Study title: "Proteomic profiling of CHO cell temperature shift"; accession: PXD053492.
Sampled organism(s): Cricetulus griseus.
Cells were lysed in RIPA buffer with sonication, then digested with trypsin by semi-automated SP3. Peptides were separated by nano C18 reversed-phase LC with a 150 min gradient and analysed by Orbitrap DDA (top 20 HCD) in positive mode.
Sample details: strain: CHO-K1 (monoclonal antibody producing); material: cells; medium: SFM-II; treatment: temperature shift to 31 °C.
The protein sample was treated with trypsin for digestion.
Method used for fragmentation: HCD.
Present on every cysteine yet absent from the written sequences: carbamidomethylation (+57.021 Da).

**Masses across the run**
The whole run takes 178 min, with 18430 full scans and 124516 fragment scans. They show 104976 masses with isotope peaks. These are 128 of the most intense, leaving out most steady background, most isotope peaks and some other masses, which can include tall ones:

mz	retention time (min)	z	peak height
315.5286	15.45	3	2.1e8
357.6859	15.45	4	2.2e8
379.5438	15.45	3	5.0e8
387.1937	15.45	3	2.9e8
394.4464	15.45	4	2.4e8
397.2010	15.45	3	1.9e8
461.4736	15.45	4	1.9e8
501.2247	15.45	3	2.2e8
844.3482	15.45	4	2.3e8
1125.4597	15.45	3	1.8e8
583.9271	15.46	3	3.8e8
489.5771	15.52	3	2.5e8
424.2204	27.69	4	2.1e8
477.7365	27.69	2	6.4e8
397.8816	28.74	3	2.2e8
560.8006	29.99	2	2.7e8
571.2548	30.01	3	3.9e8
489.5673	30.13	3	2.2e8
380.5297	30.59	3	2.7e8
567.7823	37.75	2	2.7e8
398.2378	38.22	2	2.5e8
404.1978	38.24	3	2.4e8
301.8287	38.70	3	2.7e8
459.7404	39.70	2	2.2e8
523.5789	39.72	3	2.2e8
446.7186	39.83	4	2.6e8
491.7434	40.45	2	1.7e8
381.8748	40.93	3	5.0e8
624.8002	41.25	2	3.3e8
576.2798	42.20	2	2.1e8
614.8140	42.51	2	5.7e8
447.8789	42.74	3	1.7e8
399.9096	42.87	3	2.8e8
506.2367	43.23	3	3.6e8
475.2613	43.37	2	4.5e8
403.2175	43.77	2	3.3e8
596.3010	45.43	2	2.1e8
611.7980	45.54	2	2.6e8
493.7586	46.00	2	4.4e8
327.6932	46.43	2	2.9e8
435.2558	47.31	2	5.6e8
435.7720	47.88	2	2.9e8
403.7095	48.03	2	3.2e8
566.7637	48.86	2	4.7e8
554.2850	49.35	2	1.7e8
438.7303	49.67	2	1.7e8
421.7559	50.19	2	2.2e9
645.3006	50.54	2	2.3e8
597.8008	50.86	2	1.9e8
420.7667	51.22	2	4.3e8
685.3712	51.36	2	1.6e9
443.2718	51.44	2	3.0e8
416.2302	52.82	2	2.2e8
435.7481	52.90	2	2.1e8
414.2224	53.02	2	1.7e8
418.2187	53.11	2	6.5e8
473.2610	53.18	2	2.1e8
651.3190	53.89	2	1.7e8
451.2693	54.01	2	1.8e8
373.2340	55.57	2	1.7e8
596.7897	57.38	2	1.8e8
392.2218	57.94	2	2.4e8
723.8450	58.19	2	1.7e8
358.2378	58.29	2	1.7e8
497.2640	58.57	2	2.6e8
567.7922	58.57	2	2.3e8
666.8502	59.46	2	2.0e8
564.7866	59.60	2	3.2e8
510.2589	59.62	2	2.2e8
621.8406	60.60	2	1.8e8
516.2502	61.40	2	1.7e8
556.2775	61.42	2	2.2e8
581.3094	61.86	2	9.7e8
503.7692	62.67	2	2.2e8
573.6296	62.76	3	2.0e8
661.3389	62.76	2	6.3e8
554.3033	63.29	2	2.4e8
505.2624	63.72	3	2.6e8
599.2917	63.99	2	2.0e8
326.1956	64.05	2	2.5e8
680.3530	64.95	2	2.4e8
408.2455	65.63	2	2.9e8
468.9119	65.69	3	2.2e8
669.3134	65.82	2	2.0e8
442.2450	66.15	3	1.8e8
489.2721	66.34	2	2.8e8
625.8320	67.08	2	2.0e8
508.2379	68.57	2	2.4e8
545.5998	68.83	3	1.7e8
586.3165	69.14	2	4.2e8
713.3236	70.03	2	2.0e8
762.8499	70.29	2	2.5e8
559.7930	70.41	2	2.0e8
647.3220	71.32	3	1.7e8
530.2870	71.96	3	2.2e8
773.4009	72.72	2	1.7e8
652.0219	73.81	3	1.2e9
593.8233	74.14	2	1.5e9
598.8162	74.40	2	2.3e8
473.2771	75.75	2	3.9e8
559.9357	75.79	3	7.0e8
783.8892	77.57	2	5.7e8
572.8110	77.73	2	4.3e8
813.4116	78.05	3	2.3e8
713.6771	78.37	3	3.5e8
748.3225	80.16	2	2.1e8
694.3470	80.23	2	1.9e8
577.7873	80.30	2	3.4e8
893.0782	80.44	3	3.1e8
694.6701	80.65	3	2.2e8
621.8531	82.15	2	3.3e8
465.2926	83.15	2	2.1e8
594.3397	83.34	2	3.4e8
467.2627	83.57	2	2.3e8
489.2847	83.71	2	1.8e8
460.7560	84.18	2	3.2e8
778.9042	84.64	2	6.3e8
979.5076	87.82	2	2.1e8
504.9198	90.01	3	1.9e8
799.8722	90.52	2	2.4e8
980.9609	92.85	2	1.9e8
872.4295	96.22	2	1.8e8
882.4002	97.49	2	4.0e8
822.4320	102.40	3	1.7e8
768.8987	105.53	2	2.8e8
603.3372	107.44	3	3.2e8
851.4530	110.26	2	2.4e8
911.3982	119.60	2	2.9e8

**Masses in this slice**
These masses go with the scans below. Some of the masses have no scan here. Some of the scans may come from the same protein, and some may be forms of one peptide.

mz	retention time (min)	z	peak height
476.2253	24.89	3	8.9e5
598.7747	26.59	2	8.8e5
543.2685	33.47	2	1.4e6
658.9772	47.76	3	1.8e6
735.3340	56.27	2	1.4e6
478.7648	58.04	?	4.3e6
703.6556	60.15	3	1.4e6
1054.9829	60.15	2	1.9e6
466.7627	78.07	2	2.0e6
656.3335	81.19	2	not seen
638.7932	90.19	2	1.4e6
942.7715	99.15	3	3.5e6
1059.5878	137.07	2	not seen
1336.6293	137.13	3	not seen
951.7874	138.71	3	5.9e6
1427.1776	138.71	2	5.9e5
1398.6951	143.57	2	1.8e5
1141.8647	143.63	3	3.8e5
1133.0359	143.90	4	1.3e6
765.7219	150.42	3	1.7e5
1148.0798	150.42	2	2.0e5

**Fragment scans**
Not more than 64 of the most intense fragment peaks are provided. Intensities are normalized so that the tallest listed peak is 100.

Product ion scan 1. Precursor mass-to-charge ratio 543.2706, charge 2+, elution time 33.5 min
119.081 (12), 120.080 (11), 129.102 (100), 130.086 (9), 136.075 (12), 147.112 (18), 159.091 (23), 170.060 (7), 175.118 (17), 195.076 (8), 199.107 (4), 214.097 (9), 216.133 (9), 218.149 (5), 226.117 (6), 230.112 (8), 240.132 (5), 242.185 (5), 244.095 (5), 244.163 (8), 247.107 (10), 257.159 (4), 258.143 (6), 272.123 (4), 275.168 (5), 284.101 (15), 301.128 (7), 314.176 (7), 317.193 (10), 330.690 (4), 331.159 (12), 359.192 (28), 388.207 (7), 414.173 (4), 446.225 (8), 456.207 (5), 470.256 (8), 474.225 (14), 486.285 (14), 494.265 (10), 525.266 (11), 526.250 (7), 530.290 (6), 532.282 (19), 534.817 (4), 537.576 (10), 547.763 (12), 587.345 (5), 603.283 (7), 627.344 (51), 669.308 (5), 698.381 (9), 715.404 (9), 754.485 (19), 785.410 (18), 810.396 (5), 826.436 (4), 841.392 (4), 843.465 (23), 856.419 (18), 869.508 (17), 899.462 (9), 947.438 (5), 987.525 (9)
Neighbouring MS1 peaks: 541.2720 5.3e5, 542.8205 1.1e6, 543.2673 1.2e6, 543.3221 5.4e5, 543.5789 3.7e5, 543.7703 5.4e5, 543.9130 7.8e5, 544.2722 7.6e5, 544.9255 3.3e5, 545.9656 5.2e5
Identified fragments:
147.11  y1
275.17  y3
530.29  y6
627.34  y7
314.18  y7^2+
698.38  y8
785.41  y9
899.46  y10
301.13  b2
129.10  y1-H2O
130.09  y1-NH3
257.16  y3-H2O
258.14  y3-NH3
284.10  b2-NH3
230.11  int(ASA)
159.09  immonium W
ID: WNSAPPASAGK (99%)

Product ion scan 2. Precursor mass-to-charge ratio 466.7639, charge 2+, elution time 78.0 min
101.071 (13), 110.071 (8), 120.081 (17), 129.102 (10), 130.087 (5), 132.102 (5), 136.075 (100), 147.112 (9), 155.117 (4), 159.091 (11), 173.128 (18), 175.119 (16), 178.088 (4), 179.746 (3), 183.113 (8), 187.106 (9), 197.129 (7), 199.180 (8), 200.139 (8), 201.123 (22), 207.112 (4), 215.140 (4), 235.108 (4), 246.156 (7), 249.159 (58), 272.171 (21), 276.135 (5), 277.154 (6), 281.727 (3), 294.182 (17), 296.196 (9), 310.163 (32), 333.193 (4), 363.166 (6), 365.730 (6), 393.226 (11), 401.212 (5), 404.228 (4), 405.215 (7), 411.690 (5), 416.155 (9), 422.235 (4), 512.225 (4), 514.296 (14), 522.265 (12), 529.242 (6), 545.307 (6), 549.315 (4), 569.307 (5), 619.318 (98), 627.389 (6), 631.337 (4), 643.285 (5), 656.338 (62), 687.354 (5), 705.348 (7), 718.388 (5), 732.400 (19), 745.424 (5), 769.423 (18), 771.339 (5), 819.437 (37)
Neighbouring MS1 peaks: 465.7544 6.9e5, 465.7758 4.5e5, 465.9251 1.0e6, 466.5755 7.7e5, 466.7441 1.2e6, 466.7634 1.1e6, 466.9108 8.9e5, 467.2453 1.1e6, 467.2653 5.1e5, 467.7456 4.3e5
Identified fragments:
175.12  y1
393.23  y3
522.27  y4
619.32  y5
310.16  y5^2+
732.40  y6
819.44  y7
201.12  b2
401.21  y7-H2O^2+
183.11  b2-H2O
296.20  b3-H2O
173.13  a2
120.08  immonium F
ID: ISLPEAFR (99%)
Probable second peptide in the scan: HYDLNQLLEPR, charge 3, m/z 466.58; its peaks: y2 272.17, b3 416.16, y4 514.30, b4 529.24, b5 643.29, b6 771.34

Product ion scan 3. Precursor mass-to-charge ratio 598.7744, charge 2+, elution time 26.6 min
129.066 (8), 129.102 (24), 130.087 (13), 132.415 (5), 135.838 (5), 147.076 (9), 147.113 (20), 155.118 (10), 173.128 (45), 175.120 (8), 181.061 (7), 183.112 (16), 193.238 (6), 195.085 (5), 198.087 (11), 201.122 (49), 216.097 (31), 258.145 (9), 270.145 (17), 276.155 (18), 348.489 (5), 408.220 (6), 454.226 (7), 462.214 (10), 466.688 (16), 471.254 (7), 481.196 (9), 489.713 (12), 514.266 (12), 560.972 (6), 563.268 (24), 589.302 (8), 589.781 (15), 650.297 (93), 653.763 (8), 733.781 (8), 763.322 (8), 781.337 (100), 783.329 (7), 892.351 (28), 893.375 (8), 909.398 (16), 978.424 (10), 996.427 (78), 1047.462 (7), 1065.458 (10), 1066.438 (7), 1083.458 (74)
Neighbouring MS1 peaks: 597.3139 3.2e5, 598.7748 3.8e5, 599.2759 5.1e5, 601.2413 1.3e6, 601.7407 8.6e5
Identified fragments:
147.11  y1
276.16  y2
462.21  y4
563.27  y5
650.30  y6
781.34  y7
909.40  y8
996.43  y9
1083.46  y10
201.12  b2
129.10  y1-H2O
130.09  y1-NH3
258.15  y2-H2O
763.32  y7-H2O
978.42  y9-H2O
489.71  y9-H2O^2+
1065.46  y10-H2O
1066.44  y10-NH3
183.11  b2-H2O
270.15  b3-H2O
173.13  a2
198.09  int(SQ-H2O)
216.10  int(SQ)
ID: LSSQMSTGEEK (99%)

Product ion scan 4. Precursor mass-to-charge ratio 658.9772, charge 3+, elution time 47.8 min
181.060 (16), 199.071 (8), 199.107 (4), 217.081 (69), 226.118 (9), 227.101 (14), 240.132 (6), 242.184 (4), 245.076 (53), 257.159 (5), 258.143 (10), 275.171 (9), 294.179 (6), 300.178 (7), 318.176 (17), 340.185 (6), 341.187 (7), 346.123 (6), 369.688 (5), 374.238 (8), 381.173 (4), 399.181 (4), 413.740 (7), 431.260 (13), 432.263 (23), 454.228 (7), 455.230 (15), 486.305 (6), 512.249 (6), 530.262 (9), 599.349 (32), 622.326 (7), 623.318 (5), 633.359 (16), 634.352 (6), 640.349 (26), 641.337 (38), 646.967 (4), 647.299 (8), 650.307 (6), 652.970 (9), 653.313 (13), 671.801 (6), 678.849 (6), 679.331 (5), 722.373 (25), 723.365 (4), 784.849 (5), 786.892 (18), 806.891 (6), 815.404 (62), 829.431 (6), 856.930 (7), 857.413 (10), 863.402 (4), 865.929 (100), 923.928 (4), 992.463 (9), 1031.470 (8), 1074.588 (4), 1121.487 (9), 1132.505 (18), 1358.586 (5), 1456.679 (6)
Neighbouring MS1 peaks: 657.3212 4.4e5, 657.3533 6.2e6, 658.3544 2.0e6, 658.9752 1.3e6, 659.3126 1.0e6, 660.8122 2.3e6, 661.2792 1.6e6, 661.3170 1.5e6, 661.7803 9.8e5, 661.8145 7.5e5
Identified fragments:
275.17  y2
374.24  y3
599.35  y5
300.18  y5^2+
829.43  y7
722.37  y12^2+
786.89  y13^2+
815.40  y14^2+
865.93  y15^2+
245.08  b2
346.12  b3
257.16  y2-H2O
258.14  y2-NH3
806.89  y14-NH3^2+
856.93  y15-H2O^2+
857.41  y15-NH3^2+
217.08  a2
652.97  p-H2O^3+
199.11  int(EP-CO)
226.12  int(PQ)
227.10  int(EP)
454.23  int(EPQV)
ID: DETGESLREETEPQVQK (99%)

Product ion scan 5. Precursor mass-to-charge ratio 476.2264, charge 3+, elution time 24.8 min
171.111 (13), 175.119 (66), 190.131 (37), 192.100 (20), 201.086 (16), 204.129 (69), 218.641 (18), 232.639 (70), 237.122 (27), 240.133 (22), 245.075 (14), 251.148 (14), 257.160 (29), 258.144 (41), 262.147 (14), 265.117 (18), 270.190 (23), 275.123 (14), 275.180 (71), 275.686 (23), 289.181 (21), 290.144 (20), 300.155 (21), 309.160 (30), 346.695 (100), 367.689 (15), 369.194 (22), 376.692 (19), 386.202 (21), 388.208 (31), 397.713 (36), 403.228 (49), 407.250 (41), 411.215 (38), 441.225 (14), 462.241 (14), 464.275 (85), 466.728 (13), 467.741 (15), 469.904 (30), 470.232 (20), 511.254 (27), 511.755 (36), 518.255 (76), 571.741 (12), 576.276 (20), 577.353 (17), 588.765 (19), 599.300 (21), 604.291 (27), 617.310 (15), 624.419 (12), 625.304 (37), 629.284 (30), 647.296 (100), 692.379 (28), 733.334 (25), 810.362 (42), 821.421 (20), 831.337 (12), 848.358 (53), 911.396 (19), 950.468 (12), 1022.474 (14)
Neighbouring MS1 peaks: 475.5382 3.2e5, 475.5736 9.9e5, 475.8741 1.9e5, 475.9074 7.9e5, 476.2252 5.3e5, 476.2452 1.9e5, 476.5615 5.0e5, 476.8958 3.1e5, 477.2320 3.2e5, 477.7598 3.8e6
Identified fragments:
175.12  y1
290.14  y2
403.23  y3
518.26  y4
647.30  y5
810.36  y6
911.40  y7
588.77  y9^2+
251.15  b2
388.21  b3
617.31  b5
309.16  b5^2+
386.20  y3-NH3
629.28  y5-H2O
599.30  b5-H2O
300.16  b5-H2O^2+
ID: IHHQTYEDIDR (99%)
Probable second peptide in the scan: RLHGLDEEAEQK, charge 3, m/z 475.57; its peaks: b2 270.19, b3 407.25, b4 464.28, b5 577.35, y5 604.29, b6 692.38, y6 733.33, b7 821.42, y7 848.36, b8 950.47

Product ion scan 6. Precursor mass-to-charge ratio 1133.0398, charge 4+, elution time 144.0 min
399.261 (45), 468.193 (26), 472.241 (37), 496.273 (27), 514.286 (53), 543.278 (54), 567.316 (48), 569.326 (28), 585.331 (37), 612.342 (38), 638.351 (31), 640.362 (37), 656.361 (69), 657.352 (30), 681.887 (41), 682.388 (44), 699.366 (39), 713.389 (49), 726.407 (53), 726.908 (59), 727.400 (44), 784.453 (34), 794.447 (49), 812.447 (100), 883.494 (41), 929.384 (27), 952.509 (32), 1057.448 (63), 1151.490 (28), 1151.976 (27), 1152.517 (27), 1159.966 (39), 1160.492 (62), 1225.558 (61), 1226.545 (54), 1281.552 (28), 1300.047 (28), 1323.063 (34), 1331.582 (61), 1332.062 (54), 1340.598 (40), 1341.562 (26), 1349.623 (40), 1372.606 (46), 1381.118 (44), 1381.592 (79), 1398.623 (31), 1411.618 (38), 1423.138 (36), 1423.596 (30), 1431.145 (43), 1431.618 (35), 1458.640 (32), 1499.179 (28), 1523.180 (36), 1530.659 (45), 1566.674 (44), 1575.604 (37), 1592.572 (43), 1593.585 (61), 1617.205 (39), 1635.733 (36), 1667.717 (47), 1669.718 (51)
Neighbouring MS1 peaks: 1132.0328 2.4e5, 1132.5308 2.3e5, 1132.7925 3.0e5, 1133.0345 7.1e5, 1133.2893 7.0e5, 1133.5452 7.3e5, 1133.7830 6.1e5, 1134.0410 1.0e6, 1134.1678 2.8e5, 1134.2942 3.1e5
Identified fragments: none
ID: unassigned

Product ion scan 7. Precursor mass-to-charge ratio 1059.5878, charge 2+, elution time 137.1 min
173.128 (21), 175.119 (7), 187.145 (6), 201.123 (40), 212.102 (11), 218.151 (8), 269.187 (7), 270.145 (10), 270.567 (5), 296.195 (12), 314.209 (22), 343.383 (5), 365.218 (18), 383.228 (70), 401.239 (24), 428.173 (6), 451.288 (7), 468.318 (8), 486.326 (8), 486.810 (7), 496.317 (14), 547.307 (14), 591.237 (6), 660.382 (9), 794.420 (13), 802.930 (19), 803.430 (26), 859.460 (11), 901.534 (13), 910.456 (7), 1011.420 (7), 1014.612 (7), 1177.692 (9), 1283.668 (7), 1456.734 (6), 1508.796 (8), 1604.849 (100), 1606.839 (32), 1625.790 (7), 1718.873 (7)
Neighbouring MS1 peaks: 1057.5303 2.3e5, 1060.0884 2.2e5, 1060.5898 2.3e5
Identified fragments:
218.15  y2
547.31  y5
660.38  y6
901.53  y8
1014.61  y9
1177.69  y10
1604.85  y14
802.93  y14^2+
859.46  y15^2+
201.12  b2
314.21  b3
401.24  b4
794.42  y14-NH3^2+
296.20  b3-H2O
383.23  b4-H2O
496.32  b5-H2O
173.13  a2
212.10  int(PN)
468.32  int(IQLL)
591.24  int(PNTDY)
803.43  y14^2+ isotope
ID: SLLSLPNTDYIQLLSEIAK (99%)

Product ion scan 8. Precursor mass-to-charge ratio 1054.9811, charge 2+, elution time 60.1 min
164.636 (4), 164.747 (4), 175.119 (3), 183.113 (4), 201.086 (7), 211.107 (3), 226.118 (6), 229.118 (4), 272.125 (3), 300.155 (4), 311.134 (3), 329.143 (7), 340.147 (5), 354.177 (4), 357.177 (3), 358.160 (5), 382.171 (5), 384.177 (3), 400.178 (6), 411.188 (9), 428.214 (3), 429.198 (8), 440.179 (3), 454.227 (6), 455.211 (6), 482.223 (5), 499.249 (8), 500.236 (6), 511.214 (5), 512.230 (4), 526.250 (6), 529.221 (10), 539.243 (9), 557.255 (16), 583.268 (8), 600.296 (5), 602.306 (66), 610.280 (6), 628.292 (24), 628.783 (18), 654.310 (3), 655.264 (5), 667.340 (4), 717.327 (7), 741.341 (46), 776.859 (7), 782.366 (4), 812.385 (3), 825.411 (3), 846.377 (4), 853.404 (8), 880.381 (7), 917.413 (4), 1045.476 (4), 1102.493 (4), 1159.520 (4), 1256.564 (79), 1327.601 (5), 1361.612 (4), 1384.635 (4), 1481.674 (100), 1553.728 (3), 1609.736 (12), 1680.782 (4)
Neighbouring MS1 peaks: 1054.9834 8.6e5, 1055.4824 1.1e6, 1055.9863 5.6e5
Identified fragments:
175.12  y1
602.31  y5
717.33  y6
846.38  y7
917.41  y8
1045.48  y10
1102.49  y11
1159.52  y12
1256.56  y13
628.78  y13^2+
1327.60  y14
1384.64  y15
1481.67  y16
741.34  y16^2+
776.86  y17^2+
1609.74  y18
1680.78  y19
229.12  b2
358.16  b3
429.20  b4
500.24  b5
557.26  b6
628.29  b7
782.37  b9
853.40  b10
211.11  b2-H2O
340.15  b3-H2O
411.19  b4-H2O
482.22  b5-H2O
539.24  b6-H2O
610.28  b7-H2O
600.30  a7
825.41  a10
201.09  int(EA)
226.12  int(GAP)
272.13  int(EAA)
300.16  int(VEA)
329.14  int(EAAG)
ID: EVEAAGAPGAPGGGAAEDPAQMR (99%)

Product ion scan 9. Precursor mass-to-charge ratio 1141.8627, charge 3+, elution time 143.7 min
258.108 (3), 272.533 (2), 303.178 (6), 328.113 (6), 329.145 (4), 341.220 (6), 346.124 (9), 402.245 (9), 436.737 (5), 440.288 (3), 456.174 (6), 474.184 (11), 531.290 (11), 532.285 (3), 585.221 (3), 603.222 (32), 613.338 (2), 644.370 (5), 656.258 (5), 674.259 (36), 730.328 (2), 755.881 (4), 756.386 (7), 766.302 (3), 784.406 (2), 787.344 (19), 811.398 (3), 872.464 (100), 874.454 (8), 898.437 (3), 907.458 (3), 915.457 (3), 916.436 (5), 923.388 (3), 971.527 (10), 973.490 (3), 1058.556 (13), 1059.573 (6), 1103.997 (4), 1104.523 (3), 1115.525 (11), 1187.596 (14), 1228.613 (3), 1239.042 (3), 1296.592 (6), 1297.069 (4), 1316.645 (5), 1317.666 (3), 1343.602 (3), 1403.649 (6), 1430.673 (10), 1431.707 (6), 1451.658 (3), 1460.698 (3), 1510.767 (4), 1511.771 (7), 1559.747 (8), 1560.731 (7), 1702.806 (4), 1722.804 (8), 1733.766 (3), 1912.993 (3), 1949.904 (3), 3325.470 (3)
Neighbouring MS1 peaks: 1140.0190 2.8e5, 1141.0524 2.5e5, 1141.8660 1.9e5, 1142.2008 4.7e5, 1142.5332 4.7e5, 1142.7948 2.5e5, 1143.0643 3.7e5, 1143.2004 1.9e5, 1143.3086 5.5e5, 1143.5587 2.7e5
Identified fragments:
402.25  y4
531.29  y5
644.37  y6
872.46  y8
436.74  y8^2+
971.53  y9
1058.56  y10
1187.60  y11
1316.65  y12
1430.67  y13
1559.75  y14
1722.80  y15
1949.90  y17
346.12  b3
474.18  b4
603.22  b5
674.26  b6
787.34  b7
1115.53  b10
1228.61  b11
328.11  b3-H2O
456.17  b4-H2O
585.22  b5-H2O
656.26  b6-H2O
258.11  int(QE)
329.15  int(QEA)
ID: (ac)-SDTQEAISQLLDMNLYENEESVPMIEGGLR (99%)

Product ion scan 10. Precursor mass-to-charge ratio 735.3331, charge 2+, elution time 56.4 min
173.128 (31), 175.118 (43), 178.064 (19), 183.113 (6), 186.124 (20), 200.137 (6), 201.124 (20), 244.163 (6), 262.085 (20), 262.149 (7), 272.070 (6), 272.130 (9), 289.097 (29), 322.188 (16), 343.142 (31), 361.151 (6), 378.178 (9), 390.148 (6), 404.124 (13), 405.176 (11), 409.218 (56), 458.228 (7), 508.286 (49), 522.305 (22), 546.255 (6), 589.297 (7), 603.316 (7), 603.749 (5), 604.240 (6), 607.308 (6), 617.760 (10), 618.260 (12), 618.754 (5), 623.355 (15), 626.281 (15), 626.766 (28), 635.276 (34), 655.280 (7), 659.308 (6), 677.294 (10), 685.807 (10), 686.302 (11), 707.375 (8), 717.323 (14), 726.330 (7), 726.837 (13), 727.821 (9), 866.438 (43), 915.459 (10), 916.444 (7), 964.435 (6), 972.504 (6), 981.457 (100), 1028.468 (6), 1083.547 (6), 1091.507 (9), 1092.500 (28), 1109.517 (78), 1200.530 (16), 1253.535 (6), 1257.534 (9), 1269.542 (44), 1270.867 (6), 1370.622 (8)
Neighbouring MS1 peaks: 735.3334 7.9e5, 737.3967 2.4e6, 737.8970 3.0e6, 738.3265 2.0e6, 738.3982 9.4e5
Identified fragments:
175.12  y1
322.19  y2
409.22  y3
522.31  y4
623.36  y5
866.44  y7
981.46  y8
1109.52  y9
1269.54  y10
635.28  y10^2+
1370.62  y11
685.81  y11^2+
201.12  b2
361.15  b3
604.24  b5
964.44  y8-NH3
1091.51  y9-H2O
1092.50  y9-NH3
546.26  y9-H2O^2+
626.28  y10-H2O^2+
626.77  y10-NH3^2+
677.29  y11-NH3^2+
183.11  b2-H2O
343.14  b3-H2O
173.13  a2
726.33  p-H2O^2+
726.84  p-NH3^2+
262.09  int(TC)
289.10  int(CQ)
404.12  int(CQD)
458.23  int(ENTL)
ID: VTCQDENTLSFR (99%)

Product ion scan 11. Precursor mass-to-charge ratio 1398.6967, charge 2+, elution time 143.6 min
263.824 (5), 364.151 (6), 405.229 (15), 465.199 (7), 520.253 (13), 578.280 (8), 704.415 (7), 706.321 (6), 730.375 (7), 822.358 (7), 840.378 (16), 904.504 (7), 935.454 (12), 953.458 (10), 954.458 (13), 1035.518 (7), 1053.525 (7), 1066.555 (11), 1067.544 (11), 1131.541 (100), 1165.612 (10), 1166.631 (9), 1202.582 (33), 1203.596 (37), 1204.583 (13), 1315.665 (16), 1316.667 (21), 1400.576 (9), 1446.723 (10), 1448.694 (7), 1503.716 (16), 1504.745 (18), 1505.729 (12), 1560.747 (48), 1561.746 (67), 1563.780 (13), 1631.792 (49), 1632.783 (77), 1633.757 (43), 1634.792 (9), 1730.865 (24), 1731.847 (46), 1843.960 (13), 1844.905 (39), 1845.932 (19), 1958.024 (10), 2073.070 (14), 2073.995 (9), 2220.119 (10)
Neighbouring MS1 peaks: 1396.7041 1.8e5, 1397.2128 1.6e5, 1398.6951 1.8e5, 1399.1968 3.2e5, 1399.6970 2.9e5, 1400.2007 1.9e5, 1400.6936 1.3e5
Identified fragments:
405.23  y3
520.25  y4
706.32  y6
1131.54  y11
1202.58  y12
1315.67  y13
1446.72  y14
1503.72  y15
1560.75  y16
1631.79  y17
1730.87  y18
1843.96  y19
364.15  b3
465.20  b4
578.28  b5
840.38  b7
953.46  b8
1066.56  b9
1165.61  b10
822.36  b7-H2O
935.45  b8-H2O
2073.07  b21-H2O
1203.60  y12 isotope
1316.67  y13 isotope
1561.75  y16 isotope
1632.78  y17 isotope
ID: YAETLFDILVAGGMLAPGGTLADDVMR (99%)

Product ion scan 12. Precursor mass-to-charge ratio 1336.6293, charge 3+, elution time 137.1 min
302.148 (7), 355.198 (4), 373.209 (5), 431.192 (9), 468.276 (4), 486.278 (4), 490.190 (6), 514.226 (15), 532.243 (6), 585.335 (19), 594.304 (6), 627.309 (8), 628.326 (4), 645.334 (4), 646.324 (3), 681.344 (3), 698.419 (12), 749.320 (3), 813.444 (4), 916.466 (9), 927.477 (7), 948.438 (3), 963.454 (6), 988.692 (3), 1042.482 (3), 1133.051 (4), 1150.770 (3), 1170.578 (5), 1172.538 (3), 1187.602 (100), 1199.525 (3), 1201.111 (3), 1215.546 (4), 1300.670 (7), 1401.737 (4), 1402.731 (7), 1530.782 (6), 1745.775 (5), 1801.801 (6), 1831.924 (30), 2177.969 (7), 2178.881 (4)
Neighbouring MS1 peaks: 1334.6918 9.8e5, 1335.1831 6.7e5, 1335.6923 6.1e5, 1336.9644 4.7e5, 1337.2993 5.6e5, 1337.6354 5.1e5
Identified fragments:
585.34  y5
698.42  y6
813.44  y7
927.48  y8
1187.60  y10
594.30  y10^2+
1300.67  y11
1401.74  y12
1530.78  y13
1831.92  y16
916.47  y16^2+
373.21  b4
963.45  b10
1801.80  b18
1170.58  y10-NH3
355.20  b4-H2O
468.28  b5-H2O
302.15  int(FGP)
431.19  int(PGFE)
490.19  int(PYND)
532.24  int(PGFET)
1402.73  y12 isotope
ID: TLSAISSSTDPTSYEGFGPFMPGFETIPYNDLPALER (90%)

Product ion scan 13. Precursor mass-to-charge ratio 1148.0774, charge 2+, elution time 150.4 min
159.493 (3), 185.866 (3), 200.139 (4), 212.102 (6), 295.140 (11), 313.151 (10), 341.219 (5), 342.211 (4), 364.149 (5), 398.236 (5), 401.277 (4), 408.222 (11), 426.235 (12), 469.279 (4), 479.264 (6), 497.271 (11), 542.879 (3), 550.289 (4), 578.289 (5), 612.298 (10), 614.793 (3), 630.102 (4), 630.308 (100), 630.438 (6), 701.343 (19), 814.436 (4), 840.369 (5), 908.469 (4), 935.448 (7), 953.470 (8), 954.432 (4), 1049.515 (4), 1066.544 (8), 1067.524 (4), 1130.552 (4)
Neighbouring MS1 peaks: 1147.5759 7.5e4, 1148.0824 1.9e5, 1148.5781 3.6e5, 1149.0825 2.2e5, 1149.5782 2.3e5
Compared with scan 11, this peptide measures about 501.24 Da lighter. The peaks in common include scan 11's b3, b5, b7, b8 and b9. Shifted by that mass: that scan's y11 to 630.31 (y7 here), y12 to 701.34 (y8 here), y13 to 814.44 (y9 here), y17 to 1130.55 (y13 here).
Identified fragments:
630.31  y7
701.34  y8
814.44  y9
1130.55  y13
364.15  b3
578.29  b5
840.37  b7
953.47  b8
1066.54  b9
612.30  y7-H2O
935.45  b8-H2O
550.29  a5
212.10  int(PGG)
313.15  int(PGGT)
341.22  int(LVAG)
426.24  int(PGGTL)
497.27  int(PGGTLA)
ID: YAETLFDILVAGGMLAPGGTLAD (90%)

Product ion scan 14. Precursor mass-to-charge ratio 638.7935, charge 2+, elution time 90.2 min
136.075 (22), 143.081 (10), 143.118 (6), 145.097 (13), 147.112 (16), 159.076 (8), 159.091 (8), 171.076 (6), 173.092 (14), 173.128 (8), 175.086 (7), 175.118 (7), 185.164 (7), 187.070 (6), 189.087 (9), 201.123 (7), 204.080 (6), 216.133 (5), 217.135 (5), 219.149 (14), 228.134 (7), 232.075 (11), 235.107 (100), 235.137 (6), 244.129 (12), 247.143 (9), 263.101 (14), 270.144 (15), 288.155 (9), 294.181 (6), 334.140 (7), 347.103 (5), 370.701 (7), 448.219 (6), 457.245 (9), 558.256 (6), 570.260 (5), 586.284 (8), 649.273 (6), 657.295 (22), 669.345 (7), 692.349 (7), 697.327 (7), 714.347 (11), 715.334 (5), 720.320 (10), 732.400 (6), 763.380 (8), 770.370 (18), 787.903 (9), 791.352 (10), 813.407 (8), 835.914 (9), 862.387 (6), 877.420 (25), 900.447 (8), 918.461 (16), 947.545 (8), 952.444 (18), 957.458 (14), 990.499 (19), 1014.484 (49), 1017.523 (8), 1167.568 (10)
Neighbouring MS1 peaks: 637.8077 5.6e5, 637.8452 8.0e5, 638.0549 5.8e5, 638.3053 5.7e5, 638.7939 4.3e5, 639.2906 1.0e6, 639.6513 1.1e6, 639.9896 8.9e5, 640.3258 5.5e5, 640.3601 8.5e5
Identified fragments:
147.11  y1
294.18  y2
457.25  y3
586.28  y4
714.35  y5
813.41  y6
900.45  y7
957.46  y8
1014.48  y9
263.10  b2
697.33  y5-NH3
235.11  a2
244.13  int(GSV)
136.08  immonium Y
ID: DFGGSVQEYFK (99%)
Probable second peptide in the scan: TAPSAVTAAAAAAAAAEEESR, charge 3, m/z 639.32; its peaks: b2 173.09, y1 175.12, b3 270.14, y5 649.27, y7 791.35, y8 862.39

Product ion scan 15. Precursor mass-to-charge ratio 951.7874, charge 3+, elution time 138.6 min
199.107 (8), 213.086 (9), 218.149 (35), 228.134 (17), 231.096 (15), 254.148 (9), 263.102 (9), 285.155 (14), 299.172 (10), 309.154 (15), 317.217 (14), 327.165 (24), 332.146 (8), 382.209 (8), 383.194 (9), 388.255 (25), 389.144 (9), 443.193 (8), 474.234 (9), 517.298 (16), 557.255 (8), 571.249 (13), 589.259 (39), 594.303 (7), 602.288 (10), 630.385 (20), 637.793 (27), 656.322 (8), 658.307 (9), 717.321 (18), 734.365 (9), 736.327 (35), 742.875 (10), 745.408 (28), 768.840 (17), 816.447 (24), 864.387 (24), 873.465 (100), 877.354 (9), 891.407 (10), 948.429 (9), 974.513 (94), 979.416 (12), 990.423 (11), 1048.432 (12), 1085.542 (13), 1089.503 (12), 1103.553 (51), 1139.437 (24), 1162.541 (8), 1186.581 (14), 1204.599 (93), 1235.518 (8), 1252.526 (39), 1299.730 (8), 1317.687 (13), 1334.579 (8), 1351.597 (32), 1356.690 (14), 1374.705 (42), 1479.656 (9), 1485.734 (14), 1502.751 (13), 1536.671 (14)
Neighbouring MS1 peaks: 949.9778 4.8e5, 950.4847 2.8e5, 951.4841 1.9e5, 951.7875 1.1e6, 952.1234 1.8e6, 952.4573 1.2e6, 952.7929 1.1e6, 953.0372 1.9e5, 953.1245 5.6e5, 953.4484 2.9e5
Identified fragments:
218.15  y2
317.22  y3
388.26  y4
517.30  y5
630.39  y6
745.41  y7
816.45  y8
873.47  y9
974.51  y10
1103.55  y11
1204.60  y12
1317.69  y13
1374.71  y14
1502.75  y15
263.10  b2
589.26  b5
736.33  b6
864.39  b7
979.42  b8
1139.44  b9
1252.53  b10
1351.60  b11
1479.66  b12
1536.67  b13
1085.54  y11-H2O
1186.58  y12-H2O
1356.69  y14-H2O
1485.73  y15-NH3
742.88  y15-H2O^2+
443.19  b4-H2O
571.25  b5-H2O
1334.58  b11-NH3
199.11  int(PT)
213.09  int(DP)
228.13  int(VQ)
231.10  int(TE)
285.16  int(VQG)
299.17  int(QGL)
309.15  int(PTQ-H2O)
327.17  int(PTQ)
332.15  int(TET)
474.23  int(PTQF)
602.29  int(PTQFQ)
717.32  int(PTQFQD)
ID: FDPTQFQDCIVQGLTETGADLEAVAK (99%)

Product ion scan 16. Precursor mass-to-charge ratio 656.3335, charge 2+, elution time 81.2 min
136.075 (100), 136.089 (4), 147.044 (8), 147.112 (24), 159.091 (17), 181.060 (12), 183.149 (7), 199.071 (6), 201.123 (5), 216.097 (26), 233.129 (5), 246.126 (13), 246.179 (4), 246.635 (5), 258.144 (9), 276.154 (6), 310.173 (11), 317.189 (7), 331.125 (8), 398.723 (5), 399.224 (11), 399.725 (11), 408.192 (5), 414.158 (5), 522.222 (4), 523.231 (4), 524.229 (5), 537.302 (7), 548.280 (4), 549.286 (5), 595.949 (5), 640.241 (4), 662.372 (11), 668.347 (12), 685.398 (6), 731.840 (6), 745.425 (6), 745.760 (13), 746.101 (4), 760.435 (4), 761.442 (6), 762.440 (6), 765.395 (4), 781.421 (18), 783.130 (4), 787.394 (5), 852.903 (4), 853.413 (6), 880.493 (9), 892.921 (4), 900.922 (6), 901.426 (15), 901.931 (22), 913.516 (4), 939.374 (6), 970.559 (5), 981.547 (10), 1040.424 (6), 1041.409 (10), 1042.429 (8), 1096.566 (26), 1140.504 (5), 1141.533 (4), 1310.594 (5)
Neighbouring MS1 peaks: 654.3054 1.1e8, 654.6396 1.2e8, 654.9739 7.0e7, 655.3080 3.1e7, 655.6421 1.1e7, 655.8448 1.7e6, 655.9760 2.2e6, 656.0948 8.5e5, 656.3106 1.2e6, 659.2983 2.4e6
Identified fragments:
147.11  y1
310.17  y2
537.30  y4
668.35  y5
781.42  y6
880.49  y7
981.55  y8
1096.57  y9
216.10  b2
331.13  b3
199.07  b2-NH3
414.16  b4-H2O
201.12  int(TV)
136.08  immonium Y
ID: SQDTVLMNLYK (99%)

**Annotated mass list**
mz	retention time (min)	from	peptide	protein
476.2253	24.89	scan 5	IHHQTYEDIDR	Mrps22
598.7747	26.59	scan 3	LSSQMSTGEEK	Mtdh
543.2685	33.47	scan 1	WNSAPPASAGK	Mtdh
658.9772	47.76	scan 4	DETGESLREETEPQVQK	Thumpd3
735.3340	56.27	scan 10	VTCQDENTLSFR	Rsl1d1
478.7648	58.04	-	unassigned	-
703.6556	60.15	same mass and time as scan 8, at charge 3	EVEAAGAPGAPGGGAAEDPAQMR	Mtdh
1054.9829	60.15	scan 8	EVEAAGAPGAPGGGAAEDPAQMR	Mtdh
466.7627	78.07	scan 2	ISLPEAFR	Tsr1
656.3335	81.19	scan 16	SQDTVLMNLYK	Tsr1
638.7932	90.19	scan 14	DFGGSVQEYFK	Thumpd3
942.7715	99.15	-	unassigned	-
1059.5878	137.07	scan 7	SLLSLPNTDYIQLLSEIAK	Interferon-inducible double-stranded RNA-dependent protein kinase activator A (A0A8C2LNR4)
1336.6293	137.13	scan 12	TLSAISSSTDPTSYEGFGPFMPGFETIPYNDLPALER	Oat
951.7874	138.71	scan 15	FDPTQFQDCIVQGLTETGADLEAVAK	Basic leucine zipper and W2 domains 1 (A0A8C2MGW4)
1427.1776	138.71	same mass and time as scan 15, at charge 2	FDPTQFQDCIVQGLTETGADLEAVAK	Basic leucine zipper and W2 domains 1 (A0A8C2MGW4)
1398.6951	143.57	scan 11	YAETLFDILVAGGMLAPGGTLADDVMR	Basic leucine zipper and W2 domains 1 (A0A8C2MGW4)
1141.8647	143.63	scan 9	(ac)-SDTQEAISQLLDMNLYENEESVPMIEGGLR	Thumpd3
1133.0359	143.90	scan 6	unassigned	-
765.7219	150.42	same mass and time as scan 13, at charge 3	YAETLFDILVAGGMLAPGGTLAD	Basic leucine zipper and W2 domains 1 (A0A8C2MGW4)
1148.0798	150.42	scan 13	YAETLFDILVAGGMLAPGGTLAD	Basic leucine zipper and W2 domains 1 (A0A8C2MGW4)

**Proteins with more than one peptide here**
- Scans 1, 3 and 8: 3 peptides of Metadherin (Mtdh, A0A8C2QFL3). These scans cover residues 90-112 and 298-319 of its 587 residues.
- Scans 2 and 16: 2 peptides of Pre-rRNA-processing protein TSR1 homolog (Tsr1, A0A9J7GF57). These scans cover residues 175-182 and 841-851 of its 884 residues.
- Scans 4, 9 and 14: 3 peptides of tRNA (guanine(6)-N(2))-methyltransferase THUMP3 (Thumpd3, A0A8C2QP91). These scans cover residues 2-31, 210-226 and 248-258 of its 503 residues.
- Scans 11, 13 and 15: 3 peptides of Basic leucine zipper and W2 domains 1 (A0A8C2MGW4). These scans cover residues 59-84 and 98-124 of its 451 residues.